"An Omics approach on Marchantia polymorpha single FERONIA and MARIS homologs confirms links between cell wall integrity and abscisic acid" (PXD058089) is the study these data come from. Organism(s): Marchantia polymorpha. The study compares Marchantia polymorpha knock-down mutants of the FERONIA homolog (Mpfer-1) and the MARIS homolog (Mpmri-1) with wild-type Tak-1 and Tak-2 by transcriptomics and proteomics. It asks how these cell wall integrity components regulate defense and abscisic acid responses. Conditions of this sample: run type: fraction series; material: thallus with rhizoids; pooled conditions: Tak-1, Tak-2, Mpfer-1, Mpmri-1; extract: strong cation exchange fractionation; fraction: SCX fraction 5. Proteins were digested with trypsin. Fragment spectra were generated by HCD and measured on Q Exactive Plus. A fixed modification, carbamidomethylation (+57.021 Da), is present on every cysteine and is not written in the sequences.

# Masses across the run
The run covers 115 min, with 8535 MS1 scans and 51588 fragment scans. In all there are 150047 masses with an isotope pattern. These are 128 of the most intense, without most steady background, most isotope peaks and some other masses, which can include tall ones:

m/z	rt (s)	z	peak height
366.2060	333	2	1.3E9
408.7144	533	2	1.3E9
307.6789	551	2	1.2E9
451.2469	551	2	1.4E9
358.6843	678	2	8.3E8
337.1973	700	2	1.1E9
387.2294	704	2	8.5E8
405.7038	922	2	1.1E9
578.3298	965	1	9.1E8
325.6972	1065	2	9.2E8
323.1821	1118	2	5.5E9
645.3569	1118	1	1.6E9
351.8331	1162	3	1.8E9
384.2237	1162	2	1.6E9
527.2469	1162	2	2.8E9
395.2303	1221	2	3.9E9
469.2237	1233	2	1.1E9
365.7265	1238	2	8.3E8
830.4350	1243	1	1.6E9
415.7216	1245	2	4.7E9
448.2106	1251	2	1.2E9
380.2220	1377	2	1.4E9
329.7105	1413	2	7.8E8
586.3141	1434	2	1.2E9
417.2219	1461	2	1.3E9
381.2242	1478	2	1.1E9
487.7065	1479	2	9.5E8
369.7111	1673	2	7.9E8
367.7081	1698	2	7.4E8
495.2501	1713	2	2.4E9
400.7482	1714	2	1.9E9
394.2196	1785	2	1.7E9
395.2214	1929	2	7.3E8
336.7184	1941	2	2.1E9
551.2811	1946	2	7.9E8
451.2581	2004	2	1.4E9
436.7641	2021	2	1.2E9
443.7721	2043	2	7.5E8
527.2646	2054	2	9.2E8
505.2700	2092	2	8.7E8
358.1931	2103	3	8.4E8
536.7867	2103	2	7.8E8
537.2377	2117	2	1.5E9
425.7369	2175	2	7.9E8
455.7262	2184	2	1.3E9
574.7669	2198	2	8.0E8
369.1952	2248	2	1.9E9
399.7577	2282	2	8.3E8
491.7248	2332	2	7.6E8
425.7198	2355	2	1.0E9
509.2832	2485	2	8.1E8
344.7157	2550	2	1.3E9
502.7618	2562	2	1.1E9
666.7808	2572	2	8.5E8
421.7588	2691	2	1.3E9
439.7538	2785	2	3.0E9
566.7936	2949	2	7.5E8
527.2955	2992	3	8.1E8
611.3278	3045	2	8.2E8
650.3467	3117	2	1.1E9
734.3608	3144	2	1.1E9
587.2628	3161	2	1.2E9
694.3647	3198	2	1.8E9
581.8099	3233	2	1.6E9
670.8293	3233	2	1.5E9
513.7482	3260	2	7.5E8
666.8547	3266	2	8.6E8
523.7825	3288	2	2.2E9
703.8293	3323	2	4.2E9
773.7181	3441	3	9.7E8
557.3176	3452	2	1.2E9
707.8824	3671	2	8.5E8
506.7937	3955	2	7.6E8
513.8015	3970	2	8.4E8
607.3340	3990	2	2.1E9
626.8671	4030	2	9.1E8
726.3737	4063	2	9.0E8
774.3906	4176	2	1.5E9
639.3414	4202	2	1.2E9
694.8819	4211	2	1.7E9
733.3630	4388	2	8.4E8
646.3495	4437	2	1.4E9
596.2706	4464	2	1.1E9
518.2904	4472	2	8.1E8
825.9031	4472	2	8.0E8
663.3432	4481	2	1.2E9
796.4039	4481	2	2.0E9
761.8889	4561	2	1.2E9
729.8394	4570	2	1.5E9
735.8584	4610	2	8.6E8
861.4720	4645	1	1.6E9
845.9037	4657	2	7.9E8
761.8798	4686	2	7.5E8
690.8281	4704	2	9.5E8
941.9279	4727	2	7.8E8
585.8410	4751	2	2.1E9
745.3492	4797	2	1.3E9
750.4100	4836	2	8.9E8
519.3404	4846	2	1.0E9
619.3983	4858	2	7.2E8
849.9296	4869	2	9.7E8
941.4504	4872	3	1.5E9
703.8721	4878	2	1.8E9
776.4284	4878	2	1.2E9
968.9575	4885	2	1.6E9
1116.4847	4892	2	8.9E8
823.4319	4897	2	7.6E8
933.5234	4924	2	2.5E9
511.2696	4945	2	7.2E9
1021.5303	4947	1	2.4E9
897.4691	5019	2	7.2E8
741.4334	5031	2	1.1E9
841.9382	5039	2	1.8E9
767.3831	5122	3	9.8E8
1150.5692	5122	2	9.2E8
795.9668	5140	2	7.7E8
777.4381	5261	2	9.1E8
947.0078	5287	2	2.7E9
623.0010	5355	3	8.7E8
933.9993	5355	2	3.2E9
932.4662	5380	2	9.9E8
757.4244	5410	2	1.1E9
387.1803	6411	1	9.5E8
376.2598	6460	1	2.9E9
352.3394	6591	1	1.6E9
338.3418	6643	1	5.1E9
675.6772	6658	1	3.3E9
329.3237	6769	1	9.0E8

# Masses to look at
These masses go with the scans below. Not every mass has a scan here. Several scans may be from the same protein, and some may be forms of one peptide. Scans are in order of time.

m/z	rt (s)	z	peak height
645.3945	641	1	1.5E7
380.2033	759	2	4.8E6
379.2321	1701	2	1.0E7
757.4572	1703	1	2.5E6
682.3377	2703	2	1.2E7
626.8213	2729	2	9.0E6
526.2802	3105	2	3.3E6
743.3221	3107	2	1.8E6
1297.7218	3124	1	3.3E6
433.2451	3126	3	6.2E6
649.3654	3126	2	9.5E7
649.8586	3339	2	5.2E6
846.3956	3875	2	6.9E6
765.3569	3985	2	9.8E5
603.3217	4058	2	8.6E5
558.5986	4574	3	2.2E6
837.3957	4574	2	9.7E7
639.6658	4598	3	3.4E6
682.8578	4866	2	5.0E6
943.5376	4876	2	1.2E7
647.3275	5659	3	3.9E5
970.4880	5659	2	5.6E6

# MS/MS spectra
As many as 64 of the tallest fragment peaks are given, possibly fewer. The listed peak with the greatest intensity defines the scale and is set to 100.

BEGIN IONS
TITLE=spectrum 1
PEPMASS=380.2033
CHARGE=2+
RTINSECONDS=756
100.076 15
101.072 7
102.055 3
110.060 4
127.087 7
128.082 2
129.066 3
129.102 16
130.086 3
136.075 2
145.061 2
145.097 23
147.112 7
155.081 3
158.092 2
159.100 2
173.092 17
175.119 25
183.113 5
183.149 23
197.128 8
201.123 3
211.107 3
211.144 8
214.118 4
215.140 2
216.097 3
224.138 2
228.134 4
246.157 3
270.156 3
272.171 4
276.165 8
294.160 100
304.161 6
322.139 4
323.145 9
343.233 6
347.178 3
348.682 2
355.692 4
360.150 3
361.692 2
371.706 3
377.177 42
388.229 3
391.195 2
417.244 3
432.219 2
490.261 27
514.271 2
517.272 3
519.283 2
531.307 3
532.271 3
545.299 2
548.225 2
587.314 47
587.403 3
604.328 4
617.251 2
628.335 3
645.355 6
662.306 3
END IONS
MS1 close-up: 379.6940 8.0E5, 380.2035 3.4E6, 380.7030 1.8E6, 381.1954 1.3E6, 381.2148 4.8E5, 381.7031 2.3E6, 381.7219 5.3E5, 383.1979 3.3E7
Likeliest peptide: ATPISDR
Estimated probability: 0.50
Other contenders: none in contention
Peaks accounted for: a2 = 145.097, b2-H2O = 155.081, y1-NH3 = 158.092, b2 = 173.092, y1 = 175.119, internal-IS-H2O = 183.113, internal-PI-CO = 183.149, internal-IS = 201.123, internal-PI = 211.144, y5²⁺ = 294.160, y3-NH3 = 360.150, y3 = 377.177, y4 = 490.261, y5 = 587.314

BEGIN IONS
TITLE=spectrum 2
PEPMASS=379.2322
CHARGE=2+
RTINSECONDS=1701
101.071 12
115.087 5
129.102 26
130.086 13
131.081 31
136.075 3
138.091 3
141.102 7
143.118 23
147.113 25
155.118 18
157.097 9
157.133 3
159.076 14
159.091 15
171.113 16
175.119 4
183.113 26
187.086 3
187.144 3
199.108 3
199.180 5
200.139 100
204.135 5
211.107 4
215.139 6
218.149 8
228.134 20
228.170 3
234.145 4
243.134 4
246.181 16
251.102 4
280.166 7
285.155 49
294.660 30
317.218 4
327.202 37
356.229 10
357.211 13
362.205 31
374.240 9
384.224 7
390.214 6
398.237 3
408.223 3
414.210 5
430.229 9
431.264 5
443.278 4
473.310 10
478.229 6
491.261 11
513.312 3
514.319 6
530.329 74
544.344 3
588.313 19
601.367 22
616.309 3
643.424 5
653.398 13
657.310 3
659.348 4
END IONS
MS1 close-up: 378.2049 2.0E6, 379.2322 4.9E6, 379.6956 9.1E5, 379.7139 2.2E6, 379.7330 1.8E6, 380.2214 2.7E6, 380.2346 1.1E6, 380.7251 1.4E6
Likeliest peptide: NLGLNVK
Estimated probability: 0.90
Other contenders: LGNVQVK, 0.05
More than one peptide fits the precursor and some of the fragments.
Fragments explained for the leading candidate: y1-H2O = 129.102, y1-NH3 = 130.086, y1 = 147.113, a2 = 200.139, b2-NH3 = 211.107, b2 = 228.134, y2-H2O = 228.170, y2 = 246.181, b3 = 285.155, internal-LNV = 327.202, internal-GLNV = 384.224, b4 = 398.237, y4 = 473.310, y5 = 530.329

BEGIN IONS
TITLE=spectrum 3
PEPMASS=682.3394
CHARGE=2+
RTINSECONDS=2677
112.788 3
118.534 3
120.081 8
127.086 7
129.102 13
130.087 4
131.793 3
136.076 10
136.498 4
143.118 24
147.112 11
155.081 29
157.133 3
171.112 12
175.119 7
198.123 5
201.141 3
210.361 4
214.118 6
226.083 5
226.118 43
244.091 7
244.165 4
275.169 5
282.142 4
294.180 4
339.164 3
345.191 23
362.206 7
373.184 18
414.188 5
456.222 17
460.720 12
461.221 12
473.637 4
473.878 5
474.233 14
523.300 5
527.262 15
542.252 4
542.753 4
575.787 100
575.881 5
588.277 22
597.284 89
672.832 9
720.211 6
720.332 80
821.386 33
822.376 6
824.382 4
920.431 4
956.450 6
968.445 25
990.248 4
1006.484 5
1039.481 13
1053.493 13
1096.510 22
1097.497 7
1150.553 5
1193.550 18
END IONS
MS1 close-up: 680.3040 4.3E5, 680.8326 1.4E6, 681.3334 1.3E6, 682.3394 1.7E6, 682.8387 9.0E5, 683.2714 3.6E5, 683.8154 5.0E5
Likeliest peptide: unassigned

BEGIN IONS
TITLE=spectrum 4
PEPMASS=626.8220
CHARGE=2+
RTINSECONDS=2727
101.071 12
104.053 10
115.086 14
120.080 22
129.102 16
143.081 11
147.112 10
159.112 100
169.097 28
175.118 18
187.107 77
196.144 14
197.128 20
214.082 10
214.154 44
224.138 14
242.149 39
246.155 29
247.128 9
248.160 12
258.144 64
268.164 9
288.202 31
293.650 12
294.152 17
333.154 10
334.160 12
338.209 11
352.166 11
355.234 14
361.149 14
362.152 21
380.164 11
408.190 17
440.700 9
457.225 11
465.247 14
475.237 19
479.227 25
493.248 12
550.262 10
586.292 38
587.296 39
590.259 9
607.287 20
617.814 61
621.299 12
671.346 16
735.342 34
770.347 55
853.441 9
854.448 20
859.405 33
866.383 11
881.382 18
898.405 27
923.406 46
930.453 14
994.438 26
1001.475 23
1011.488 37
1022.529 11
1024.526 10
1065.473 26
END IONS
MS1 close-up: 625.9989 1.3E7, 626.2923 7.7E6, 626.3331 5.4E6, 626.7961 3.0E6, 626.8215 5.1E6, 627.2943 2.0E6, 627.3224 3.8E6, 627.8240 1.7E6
Likeliest peptide: QLLQYQACTK
Estimated probability: 0.99
Other contenders: none in contention
Peaks accounted for: a1 = 101.071, y1-H2O = 129.102, y1 = 147.112, a2 = 214.154, b2-H2O = 224.138, b2 = 242.149, y2 = 248.160, b3-NH3 = 338.209, b3 = 355.234, y3 = 408.190, y7-H2O²⁺ = 440.700, y4 = 479.227, y5-NH3 = 590.259, y5 = 607.287, prec-H2O²⁺ = 617.814, y6 = 770.347, y7-NH3 = 881.382, y7 = 898.405, y8 = 1011.488
Apparently also in the isolation window: SVAAGMNAM[Oxidation]DLR [z=2] - y1 = 175.118, b2 = 187.107, b3 = 258.144, y2 = 288.202, y4 = 550.262, y5 = 621.299, y6 = 735.342, y7 = 866.383, y8 = 923.406, y9 = 994.438, y10 = 1065.473

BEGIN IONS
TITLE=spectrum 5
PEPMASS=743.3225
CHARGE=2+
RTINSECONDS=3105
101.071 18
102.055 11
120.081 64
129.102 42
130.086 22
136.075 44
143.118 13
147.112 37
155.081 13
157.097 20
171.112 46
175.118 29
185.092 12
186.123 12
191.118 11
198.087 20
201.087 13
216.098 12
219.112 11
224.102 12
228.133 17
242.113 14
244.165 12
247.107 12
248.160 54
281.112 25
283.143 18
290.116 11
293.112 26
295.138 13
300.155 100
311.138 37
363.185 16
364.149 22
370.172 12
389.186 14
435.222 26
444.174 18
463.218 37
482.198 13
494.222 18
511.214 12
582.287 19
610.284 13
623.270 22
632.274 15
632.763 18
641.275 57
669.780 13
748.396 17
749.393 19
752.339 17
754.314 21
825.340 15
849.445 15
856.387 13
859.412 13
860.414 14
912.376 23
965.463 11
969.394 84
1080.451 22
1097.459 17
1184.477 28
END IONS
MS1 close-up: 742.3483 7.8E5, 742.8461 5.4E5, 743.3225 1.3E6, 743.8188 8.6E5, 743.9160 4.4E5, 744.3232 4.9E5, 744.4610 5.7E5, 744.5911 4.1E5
Likeliest peptide: FGPSQGSAMEMDTK
Estimated probability: 0.99
Other contenders: none in contention
Peaks accounted for: immonium Q = 101.071, immonium E = 102.055, immonium F = 120.081, y1-H2O = 129.102, y1-NH3 = 130.086, y1 = 147.112, internal-GSA-H2O = 198.087, internal-GSA = 216.098, internal-GPS-H2O = 224.102, internal-GPS = 242.113, y2 = 248.160, internal-SAM = 290.116, y3 = 363.185, internal-GPSQ = 370.172, b4 = 389.186, y4 = 494.222, y5 = 623.270, y12-H2O²⁺ = 632.274, y12-NH3²⁺ = 632.763, y12²⁺ = 641.275, y13²⁺ = 669.780, y6 = 754.314, y7 = 825.340, y8 = 912.376, y9 = 969.394, y10-NH3 = 1080.451, y10 = 1097.459, y11 = 1184.477

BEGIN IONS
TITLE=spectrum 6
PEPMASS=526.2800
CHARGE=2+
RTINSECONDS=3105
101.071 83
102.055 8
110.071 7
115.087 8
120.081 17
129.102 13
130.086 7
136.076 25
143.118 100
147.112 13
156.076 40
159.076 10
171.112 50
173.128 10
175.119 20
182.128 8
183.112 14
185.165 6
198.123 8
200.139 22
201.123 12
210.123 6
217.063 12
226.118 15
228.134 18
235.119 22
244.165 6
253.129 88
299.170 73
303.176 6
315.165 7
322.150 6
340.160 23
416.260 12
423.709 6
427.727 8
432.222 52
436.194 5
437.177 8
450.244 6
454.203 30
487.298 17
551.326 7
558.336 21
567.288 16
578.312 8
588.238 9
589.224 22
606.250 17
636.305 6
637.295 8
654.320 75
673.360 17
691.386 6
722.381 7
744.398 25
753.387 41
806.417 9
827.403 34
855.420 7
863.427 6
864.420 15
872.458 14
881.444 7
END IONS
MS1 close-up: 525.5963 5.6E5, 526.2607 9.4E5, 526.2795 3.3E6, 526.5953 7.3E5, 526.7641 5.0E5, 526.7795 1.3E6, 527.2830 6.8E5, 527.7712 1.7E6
Likeliest peptide: GIQVSLNSPH
Estimated probability: 0.99
Other contenders: none in contention
Peaks accounted for: immonium Q = 101.071, immonium H = 110.071, a2 = 143.118, y1 = 156.076, b2 = 171.112, internal-SL-CO = 173.128, internal-SL-H2O = 183.112, internal-QV-CO = 200.139, internal-SL = 201.123, internal-QV = 228.134, y2-H2O = 235.119, y2 = 253.129, b3 = 299.170, internal-QVS = 315.165, y3-H2O = 322.150, y3 = 340.160, y8-H2O²⁺ = 432.222, y4-H2O = 436.194, y4-NH3 = 437.177, y4 = 454.203, y5 = 567.288, y6-H2O = 636.305, y6-NH3 = 637.295, y6 = 654.320, y7 = 753.387, y8-H2O = 863.427, y8-NH3 = 864.420, y8 = 881.444

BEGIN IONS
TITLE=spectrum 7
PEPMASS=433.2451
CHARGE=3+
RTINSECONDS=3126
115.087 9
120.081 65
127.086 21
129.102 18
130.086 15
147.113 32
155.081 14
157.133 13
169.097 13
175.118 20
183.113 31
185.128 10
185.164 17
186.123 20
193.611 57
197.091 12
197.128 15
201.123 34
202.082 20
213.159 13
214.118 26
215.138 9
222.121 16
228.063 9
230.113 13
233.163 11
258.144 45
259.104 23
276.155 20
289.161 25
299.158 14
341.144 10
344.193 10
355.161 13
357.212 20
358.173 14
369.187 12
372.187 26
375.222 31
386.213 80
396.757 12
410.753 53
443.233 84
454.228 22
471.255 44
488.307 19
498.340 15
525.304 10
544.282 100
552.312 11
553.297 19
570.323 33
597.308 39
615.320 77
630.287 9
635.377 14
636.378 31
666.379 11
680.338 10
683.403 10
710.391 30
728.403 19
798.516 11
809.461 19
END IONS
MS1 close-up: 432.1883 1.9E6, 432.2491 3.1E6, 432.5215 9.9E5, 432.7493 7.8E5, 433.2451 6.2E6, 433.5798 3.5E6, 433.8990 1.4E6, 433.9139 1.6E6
Likeliest peptide: VNSGIVIATGPGGR
Estimated probability: 0.98
Other contenders: none in contention
Peaks accounted for: internal-GP-CO = 127.086, internal-GP = 155.081, internal-IA-CO = 157.133, y1 = 175.118, internal-IA = 185.128, internal-IV-CO = 185.164, a2 = 186.123, y4²⁺ = 193.611, b2-NH3 = 197.091, internal-NS = 202.082, internal-IV = 213.159, b2 = 214.118, y5²⁺ = 222.121, internal-ATG = 230.113, internal-SGI = 258.144, internal-NSG = 259.104, y3 = 289.161, y7-H2O²⁺ = 299.158, b4-NH3 = 341.144, internal-SGIV = 357.212, b4 = 358.173, y4-NH3 = 369.187, internal-NSGI = 372.187, y4 = 386.213, y5 = 443.233, b5-NH3 = 454.228, b5 = 471.255, y6 = 544.282, b6-H2O = 552.312, b6-NH3 = 553.297, b6 = 570.323, y7-H2O = 597.308, y7 = 615.320, b7-NH3 = 666.379, b7 = 683.403, y8-H2O = 710.391, y8 = 728.403, y9-H2O = 809.461

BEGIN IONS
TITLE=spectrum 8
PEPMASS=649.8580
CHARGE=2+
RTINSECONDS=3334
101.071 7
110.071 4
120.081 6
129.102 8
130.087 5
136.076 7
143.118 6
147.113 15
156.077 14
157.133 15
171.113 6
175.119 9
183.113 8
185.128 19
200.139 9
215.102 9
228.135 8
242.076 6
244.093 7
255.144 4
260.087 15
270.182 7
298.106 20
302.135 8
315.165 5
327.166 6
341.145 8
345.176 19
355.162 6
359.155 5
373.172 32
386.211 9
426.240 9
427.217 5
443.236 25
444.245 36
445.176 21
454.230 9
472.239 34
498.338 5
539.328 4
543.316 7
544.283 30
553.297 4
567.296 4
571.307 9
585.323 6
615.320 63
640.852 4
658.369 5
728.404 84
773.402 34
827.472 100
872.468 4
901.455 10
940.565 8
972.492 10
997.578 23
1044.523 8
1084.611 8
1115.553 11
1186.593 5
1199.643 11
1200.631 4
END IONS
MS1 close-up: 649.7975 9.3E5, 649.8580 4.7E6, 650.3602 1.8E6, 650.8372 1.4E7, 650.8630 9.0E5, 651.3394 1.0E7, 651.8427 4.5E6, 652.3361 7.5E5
Against scan 7, the neutral mass is about 0.99 Da heavier. Recurring here: scan 7's y1, y4, y5, y6, y7 and y8. Moved by the same mass: that scan's b2 to 215.102, b4 to 359.155, b5 to 472.239, b6 to 571.307.
Likeliest peptide: VN[Deamidated]SGIVIATGPGGR
Estimated probability: 0.99
Other contenders: none in contention
Peaks accounted for: internal-GI-CO = 143.118, internal-IA-CO = 157.133, internal-GI = 171.113, y1 = 175.119, internal-IA = 185.128, b2 = 215.102, internal-N[Deamidated]SG-H2O = 242.076, internal-N[Deamidated]SG = 260.087, internal-GIV = 270.182, b3 = 302.135, internal-ATGP = 327.166, b4-H2O = 341.145, b4 = 359.155, internal-N[Deamidated]SGI = 373.172, y4 = 386.211, y5 = 443.236, a5 = 444.245, b5-H2O = 454.230, b5 = 472.239, a6 = 543.316, y6 = 544.283, b6-H2O = 553.297, b6 = 571.307, y7 = 615.320, prec-H2O²⁺ = 640.852, y8 = 728.404, y9 = 827.472, y10 = 940.565, y11 = 997.578, y12 = 1084.611, y13 = 1199.643

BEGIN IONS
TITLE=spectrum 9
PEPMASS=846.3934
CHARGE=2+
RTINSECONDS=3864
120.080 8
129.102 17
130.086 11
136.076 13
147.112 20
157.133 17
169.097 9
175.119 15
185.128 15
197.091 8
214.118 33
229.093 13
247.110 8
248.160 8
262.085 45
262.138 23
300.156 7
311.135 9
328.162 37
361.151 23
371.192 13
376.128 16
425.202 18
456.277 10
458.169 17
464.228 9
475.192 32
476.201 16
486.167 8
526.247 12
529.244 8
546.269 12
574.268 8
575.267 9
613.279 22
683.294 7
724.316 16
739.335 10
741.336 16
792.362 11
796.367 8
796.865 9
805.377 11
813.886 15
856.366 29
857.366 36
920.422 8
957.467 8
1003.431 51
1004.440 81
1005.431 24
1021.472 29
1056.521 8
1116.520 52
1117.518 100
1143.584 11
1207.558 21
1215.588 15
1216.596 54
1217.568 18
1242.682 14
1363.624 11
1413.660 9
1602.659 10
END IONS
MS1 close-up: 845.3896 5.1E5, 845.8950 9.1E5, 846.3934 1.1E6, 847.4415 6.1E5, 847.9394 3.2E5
Likeliest peptide: VNNM[Oxidation]VLFDQSTYDK selected as M+2
Estimated probability: 0.99
Other contenders: none in contention
Peaks accounted for: immonium F = 120.080, y1-H2O = 129.102, y1-NH3 = 130.086, immonium Y = 136.076, y1 = 147.112, b2-NH3 = 197.091, b2 = 214.118, y2 = 262.138, b3-NH3 = 311.135, b3 = 328.162, internal-NM[Oxidation]V = 361.151, internal-NNM[Oxidation] = 376.128, y3 = 425.202, b4-NH3 = 458.169, b4 = 475.192, y4 = 526.247, a5 = 546.269, b5 = 574.268, b5 isotope = 575.267, y5 = 613.279, y6-NH3 = 724.316, y6 = 741.336, y7 = 856.366, y7 isotope = 857.366, y8 = 1003.431, y8 isotope = 1004.440, y9 = 1116.520, y9 isotope = 1117.518, y10 = 1215.588, y10 isotope = 1216.596

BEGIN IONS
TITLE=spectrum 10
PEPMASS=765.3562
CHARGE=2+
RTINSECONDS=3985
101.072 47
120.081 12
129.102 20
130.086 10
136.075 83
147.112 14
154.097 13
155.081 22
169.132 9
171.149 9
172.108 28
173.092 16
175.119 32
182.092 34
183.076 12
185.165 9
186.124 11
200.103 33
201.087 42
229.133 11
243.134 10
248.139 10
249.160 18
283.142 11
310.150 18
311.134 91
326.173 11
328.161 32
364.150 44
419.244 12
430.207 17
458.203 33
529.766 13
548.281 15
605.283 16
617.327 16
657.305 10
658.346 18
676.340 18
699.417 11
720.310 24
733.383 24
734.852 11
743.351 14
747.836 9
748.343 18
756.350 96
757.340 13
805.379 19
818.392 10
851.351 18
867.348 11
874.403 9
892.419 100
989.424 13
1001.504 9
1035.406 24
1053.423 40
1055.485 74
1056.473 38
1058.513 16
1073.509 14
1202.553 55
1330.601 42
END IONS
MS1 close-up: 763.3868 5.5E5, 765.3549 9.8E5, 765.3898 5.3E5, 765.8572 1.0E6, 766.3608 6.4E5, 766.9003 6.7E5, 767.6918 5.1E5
Likeliest peptide: QAQFYSEQEMLR
Estimated probability: 0.99
Other contenders: none in contention
Peaks accounted for: a1 = 101.072, immonium F = 120.081, immonium Y = 136.075, a2 = 172.108, y1 = 175.119, b2-H2O = 182.092, b2-NH3 = 183.076, b2 = 200.103, b3-H2O = 310.150, b3-NH3 = 311.134, b3 = 328.161, y3 = 419.244, b4-NH3 = 458.203, y4 = 548.281, y10-NH3²⁺ = 657.305, y5-H2O = 658.346, y5 = 676.340, prec-H2O²⁺ = 756.350, y6 = 805.379, y7-H2O = 874.403, y7 = 892.419, y8 = 1055.485, y9 = 1202.553, y10 = 1330.601

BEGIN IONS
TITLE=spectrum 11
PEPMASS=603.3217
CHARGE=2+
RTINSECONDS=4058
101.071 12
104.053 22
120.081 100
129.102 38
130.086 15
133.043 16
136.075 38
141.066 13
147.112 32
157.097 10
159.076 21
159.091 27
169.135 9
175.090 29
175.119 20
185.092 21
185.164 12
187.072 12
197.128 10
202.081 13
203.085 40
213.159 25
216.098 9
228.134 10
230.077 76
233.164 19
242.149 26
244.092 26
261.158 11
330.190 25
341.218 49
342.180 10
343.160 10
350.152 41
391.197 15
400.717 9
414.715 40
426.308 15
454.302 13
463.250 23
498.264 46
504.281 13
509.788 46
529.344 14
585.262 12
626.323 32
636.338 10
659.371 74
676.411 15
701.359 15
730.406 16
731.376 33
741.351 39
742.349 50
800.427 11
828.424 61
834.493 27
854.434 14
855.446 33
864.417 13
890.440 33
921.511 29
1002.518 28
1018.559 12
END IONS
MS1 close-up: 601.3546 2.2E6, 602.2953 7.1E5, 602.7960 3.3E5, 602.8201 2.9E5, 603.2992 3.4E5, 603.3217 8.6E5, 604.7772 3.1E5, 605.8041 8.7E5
Likeliest peptide: GEPSSAFAVAIR selected as M+1
Estimated probability: 0.85
Other contenders: none in contention
Peaks accounted for: immonium F = 120.081, a2 = 159.076, y1 = 175.119, b2 = 187.072, y10²⁺ = 509.788, y5 = 529.344, y6 = 676.411, y8 = 834.493, y9 = 921.511, y10 = 1018.559

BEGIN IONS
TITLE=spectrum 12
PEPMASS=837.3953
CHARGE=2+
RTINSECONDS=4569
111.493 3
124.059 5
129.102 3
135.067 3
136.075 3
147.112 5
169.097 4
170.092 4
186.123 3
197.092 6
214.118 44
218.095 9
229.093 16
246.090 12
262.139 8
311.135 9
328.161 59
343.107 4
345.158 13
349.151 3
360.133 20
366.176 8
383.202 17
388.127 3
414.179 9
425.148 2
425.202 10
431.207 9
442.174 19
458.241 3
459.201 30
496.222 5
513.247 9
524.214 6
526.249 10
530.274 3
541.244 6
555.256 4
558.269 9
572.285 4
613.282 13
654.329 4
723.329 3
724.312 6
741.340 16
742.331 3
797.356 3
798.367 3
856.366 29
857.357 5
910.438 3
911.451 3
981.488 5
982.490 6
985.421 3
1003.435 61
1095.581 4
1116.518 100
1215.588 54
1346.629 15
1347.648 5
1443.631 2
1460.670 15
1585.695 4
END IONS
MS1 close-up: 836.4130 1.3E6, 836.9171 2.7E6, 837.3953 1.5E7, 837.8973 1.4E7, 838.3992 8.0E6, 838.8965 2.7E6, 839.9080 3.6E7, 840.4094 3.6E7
Likeliest peptide: VNNMVLFDQSTYDK
Estimated probability: 0.99
Other contenders: none in contention
Peaks accounted for: y1-H2O = 129.102, immonium Y = 136.075, y1 = 147.112, a2 = 186.123, b2-NH3 = 197.092, b2 = 214.118, internal-NM-CO = 218.095, internal-NN = 229.093, internal-NM = 246.090, y2 = 262.139, b3-NH3 = 311.135, b3 = 328.161, internal-NMV = 345.158, internal-NNM = 360.133, y3 = 425.202, a4 = 431.207, b4-NH3 = 442.174, internal-NMVL = 458.241, b4 = 459.201, y4 = 526.249, a5 = 530.274, b5-NH3 = 541.244, b5 = 558.269, y5 = 613.282, b6-NH3 = 654.329, y6-H2O = 723.329, y6-NH3 = 724.312, y6 = 741.340, y7 = 856.366, y8-H2O = 985.421, y8 = 1003.435, y9 = 1116.518, y10 = 1215.588, y11 = 1346.629, y12-NH3 = 1443.631, y12 = 1460.670

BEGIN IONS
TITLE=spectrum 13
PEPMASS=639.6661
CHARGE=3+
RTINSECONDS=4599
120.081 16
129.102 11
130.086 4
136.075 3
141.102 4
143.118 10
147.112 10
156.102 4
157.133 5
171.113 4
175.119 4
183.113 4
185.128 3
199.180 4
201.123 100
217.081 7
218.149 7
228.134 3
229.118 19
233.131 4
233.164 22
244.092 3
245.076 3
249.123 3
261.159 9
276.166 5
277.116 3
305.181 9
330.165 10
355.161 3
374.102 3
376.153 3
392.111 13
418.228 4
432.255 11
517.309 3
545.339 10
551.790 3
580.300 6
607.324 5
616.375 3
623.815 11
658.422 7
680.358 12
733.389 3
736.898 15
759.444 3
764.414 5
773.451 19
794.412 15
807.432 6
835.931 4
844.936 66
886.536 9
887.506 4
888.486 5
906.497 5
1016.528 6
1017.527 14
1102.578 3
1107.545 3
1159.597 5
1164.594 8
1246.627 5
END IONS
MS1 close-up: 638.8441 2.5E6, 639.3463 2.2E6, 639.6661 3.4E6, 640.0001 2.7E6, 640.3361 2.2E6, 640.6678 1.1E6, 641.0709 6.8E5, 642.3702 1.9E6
Likeliest peptide: DITDLLSGPKEEQSVSAK
Estimated probability: 0.99
Other contenders: none in contention
Peaks accounted for: y1-H2O = 129.102, y1-NH3 = 130.086, y1 = 147.112, a2 = 201.123, internal-TD = 217.081, y2 = 218.149, b2 = 229.118, y3 = 305.181, b3 = 330.165, y10²⁺ = 551.790, y11²⁺ = 580.300, y12²⁺ = 623.815, y13²⁺ = 680.358, y14²⁺ = 736.898, y15²⁺ = 794.412, y16-H2O²⁺ = 835.931, y16²⁺ = 844.936, y10 = 1102.578, y11 = 1159.597, y12 = 1246.627
Apparently also in the isolation window: DEM[Oxidation]IDIIGVTR [z=2] - y1 = 175.119, b2 = 245.076, y2 = 276.166, b3 = 392.111, y4 = 432.255, y5 = 545.339, y6 = 658.422, y7 = 773.451, y8 = 886.536

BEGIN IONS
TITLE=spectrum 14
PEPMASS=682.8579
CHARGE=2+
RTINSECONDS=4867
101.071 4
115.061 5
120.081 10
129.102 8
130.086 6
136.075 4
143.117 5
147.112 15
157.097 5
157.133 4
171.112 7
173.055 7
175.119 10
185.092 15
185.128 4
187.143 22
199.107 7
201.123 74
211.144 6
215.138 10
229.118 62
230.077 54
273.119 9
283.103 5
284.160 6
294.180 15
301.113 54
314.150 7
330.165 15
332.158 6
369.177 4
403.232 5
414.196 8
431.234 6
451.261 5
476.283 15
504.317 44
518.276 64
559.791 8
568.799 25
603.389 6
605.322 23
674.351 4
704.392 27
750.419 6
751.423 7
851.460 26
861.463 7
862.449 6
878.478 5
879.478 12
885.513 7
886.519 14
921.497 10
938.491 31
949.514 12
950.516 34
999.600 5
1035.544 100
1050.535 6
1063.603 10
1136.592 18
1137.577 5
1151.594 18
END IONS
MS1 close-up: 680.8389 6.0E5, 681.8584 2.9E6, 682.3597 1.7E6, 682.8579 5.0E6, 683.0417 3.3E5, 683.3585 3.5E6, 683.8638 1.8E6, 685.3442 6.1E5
Likeliest peptide: DITPSFVETSLR
Estimated probability: 0.99
Other contenders: none in contention
Peaks accounted for: immonium F = 120.081, internal-PS-CO = 157.097, internal-TP-CO = 171.112, y1 = 175.119, internal-PS = 185.092, internal-IT-CO = 187.143, internal-TP = 199.107, a2 = 201.123, internal-IT = 215.138, b2 = 229.118, internal-PSF-H2O = 314.150, b3 = 330.165, internal-PSF = 332.158, y4 = 476.283, y9²⁺ = 518.276, y10-H2O²⁺ = 559.791, y10²⁺ = 568.799, y5 = 605.322, y6 = 704.392, y7 = 851.460, y8 = 938.491, y9 = 1035.544, y10 = 1136.592

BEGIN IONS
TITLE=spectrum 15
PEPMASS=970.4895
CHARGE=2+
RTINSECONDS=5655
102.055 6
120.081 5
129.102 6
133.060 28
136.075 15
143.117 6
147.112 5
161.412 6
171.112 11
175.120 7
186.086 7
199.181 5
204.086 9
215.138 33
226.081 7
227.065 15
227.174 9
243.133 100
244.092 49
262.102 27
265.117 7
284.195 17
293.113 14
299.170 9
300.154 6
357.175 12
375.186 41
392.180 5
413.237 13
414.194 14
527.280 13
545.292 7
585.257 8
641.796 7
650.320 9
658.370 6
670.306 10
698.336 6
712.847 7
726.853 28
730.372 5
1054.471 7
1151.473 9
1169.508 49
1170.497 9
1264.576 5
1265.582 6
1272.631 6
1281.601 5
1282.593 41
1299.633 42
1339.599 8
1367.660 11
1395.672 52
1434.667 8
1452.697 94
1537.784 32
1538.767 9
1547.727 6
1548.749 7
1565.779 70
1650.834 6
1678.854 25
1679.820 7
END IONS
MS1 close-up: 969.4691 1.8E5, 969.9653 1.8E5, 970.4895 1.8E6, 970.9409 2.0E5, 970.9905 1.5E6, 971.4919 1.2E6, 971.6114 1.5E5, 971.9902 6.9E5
Likeliest peptide: EYVLYRDDDILGILEN
Estimated probability: 0.99
Other contenders: none in contention
Peaks accounted for: a1 = 102.055, y1 = 133.060, immonium Y = 136.075, internal-LG-CO = 143.117, internal-LG = 171.112, internal-IL-CO = 199.181, internal-LE-CO = 215.138, internal-IL = 227.174, internal-LE = 243.133, y2-H2O = 244.092, y2 = 262.102, a2 = 265.117, internal-ILG = 284.195, b2 = 293.113, y3-H2O = 357.175, y3 = 375.186, b3 = 392.180, internal-GILE = 413.237, y5-H2O = 527.280, y5 = 545.292, b9²⁺ = 585.257, b10²⁺ = 641.796, b5-H2O = 650.320, y6 = 658.370, b11²⁺ = 698.336, b12²⁺ = 726.853, b8 = 1054.471, b9 = 1169.508, b10-H2O = 1264.576, b10-H2O isotope = 1265.582, y11 = 1272.631, b10 = 1282.593, b11 = 1395.672, b12 = 1452.697, a13 = 1537.784, b13-NH3 = 1548.749, b13 = 1565.779, b14 = 1678.854

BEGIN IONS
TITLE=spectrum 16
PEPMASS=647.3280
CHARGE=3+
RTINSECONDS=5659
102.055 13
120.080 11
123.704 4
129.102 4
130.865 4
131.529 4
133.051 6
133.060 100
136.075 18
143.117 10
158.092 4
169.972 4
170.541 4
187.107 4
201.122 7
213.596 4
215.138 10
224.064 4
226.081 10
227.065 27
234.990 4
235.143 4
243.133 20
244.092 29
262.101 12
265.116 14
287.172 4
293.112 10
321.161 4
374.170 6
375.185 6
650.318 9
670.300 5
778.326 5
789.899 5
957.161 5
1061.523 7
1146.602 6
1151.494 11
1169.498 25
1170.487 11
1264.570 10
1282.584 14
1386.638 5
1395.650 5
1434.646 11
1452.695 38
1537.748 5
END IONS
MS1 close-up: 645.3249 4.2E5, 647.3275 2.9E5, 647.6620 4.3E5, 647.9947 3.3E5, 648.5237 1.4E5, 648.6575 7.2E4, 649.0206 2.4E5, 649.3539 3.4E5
The same neutral mass as scan 15, at another charge and at about the same time. Shared peaks include that scan's b2, b9, b10, b11, b12, y1, y2 and y3.
Likeliest peptide: EYVLYRDDDILGILEN
Estimated probability: 0.90
Other contenders: none in contention
Peaks accounted for: a1 = 102.055, y1 = 133.060, immonium Y = 136.075, internal-LE-CO = 215.138, internal-LE = 243.133, y2-H2O = 244.092, y2 = 262.101, a2 = 265.116, b2 = 293.112, b3-H2O = 374.170, y3 = 375.185, b5-H2O = 650.318, b9-H2O = 1151.494, b9 = 1169.498, b10-H2O = 1264.570, b10 = 1282.584, b11 = 1395.650, b12 = 1452.695

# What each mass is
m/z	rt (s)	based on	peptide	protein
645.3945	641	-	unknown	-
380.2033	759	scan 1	ATPISDR (uncertain)	POTRA domain-containing protein (A0AAF6B0W5), if the peptide is right
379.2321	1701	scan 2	NLGLNVK	ABC transporter domain-containing protein (A0AAF6AKS3)
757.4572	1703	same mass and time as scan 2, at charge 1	NLGLNVK	ABC transporter domain-containing protein (A0AAF6AKS3)
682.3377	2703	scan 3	unknown	-
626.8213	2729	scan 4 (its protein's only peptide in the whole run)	QLLQYQACTK	Complex III subunit VI (A0A176W3C5) (rests on one peptide)
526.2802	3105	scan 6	GIQVSLNSPH	POTRA domain-containing protein (A0AAF6B0W5)
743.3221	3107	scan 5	FGPSQGSAMEMDTK	BP28 C-terminal domain-containing protein (A0AAF6AM24)
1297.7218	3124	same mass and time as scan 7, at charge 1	VNSGIVIATGPGGR	Protein groES (A0A176WBN8)
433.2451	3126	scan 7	VNSGIVIATGPGGR	Protein groES (A0A176WBN8)
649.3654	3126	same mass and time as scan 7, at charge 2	VNSGIVIATGPGGR	Protein groES (A0A176WBN8)
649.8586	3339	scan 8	VN[Deamidated]SGIVIATGPGGR	Protein groES (A0A176WBN8)
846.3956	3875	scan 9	VNNM[Oxidation]VLFDQSTYDK selected as M+2	40S ribosomal protein S25 (A0A176W4Z5)
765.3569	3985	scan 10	QAQFYSEQEMLR	ABC transporter domain-containing protein (A0AAF6AKS3)
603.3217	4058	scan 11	GEPSSAFAVAIR selected as M+1	ABC transporter domain-containing protein (A0AAF6AKS3)
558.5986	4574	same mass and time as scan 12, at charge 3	VNNMVLFDQSTYDK	40S ribosomal protein S25 (A0A176W4Z5)
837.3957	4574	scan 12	VNNMVLFDQSTYDK	40S ribosomal protein S25 (A0A176W4Z5)
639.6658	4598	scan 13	DITDLLSGPKEEQSVSAK	BP28 C-terminal domain-containing protein (A0AAF6AM24)
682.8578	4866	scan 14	DITPSFVETSLR	BP28 C-terminal domain-containing protein (A0AAF6AM24)
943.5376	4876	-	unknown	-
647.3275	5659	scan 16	EYVLYRDDDILGILEN	Protein groES (A0A176WBN8)
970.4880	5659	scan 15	EYVLYRDDDILGILEN	Protein groES (A0A176WBN8)

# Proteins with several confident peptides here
- Scans 2, 10 and 11: 3 peptides of ABC transporter domain-containing protein (Mp_1g02590, A0AAF6AKS3). These scans cover residues 119-137 and 346-357 of its 357 residues.
- Scans 5, 13 and 14: 3 peptides of BP28 C-terminal domain-containing protein (Mp_1g06160, A0AAF6AM24). These scans cover residues 709-720, 964-977 and 1629-1646 of its 2153 residues.
- Scans 7, 8, 15 and 16: 2 peptides of Protein groES (AXG93_3016s1000, A0A176WBN8). These scans cover residues 38-51 and 84-99 of its 99 residues.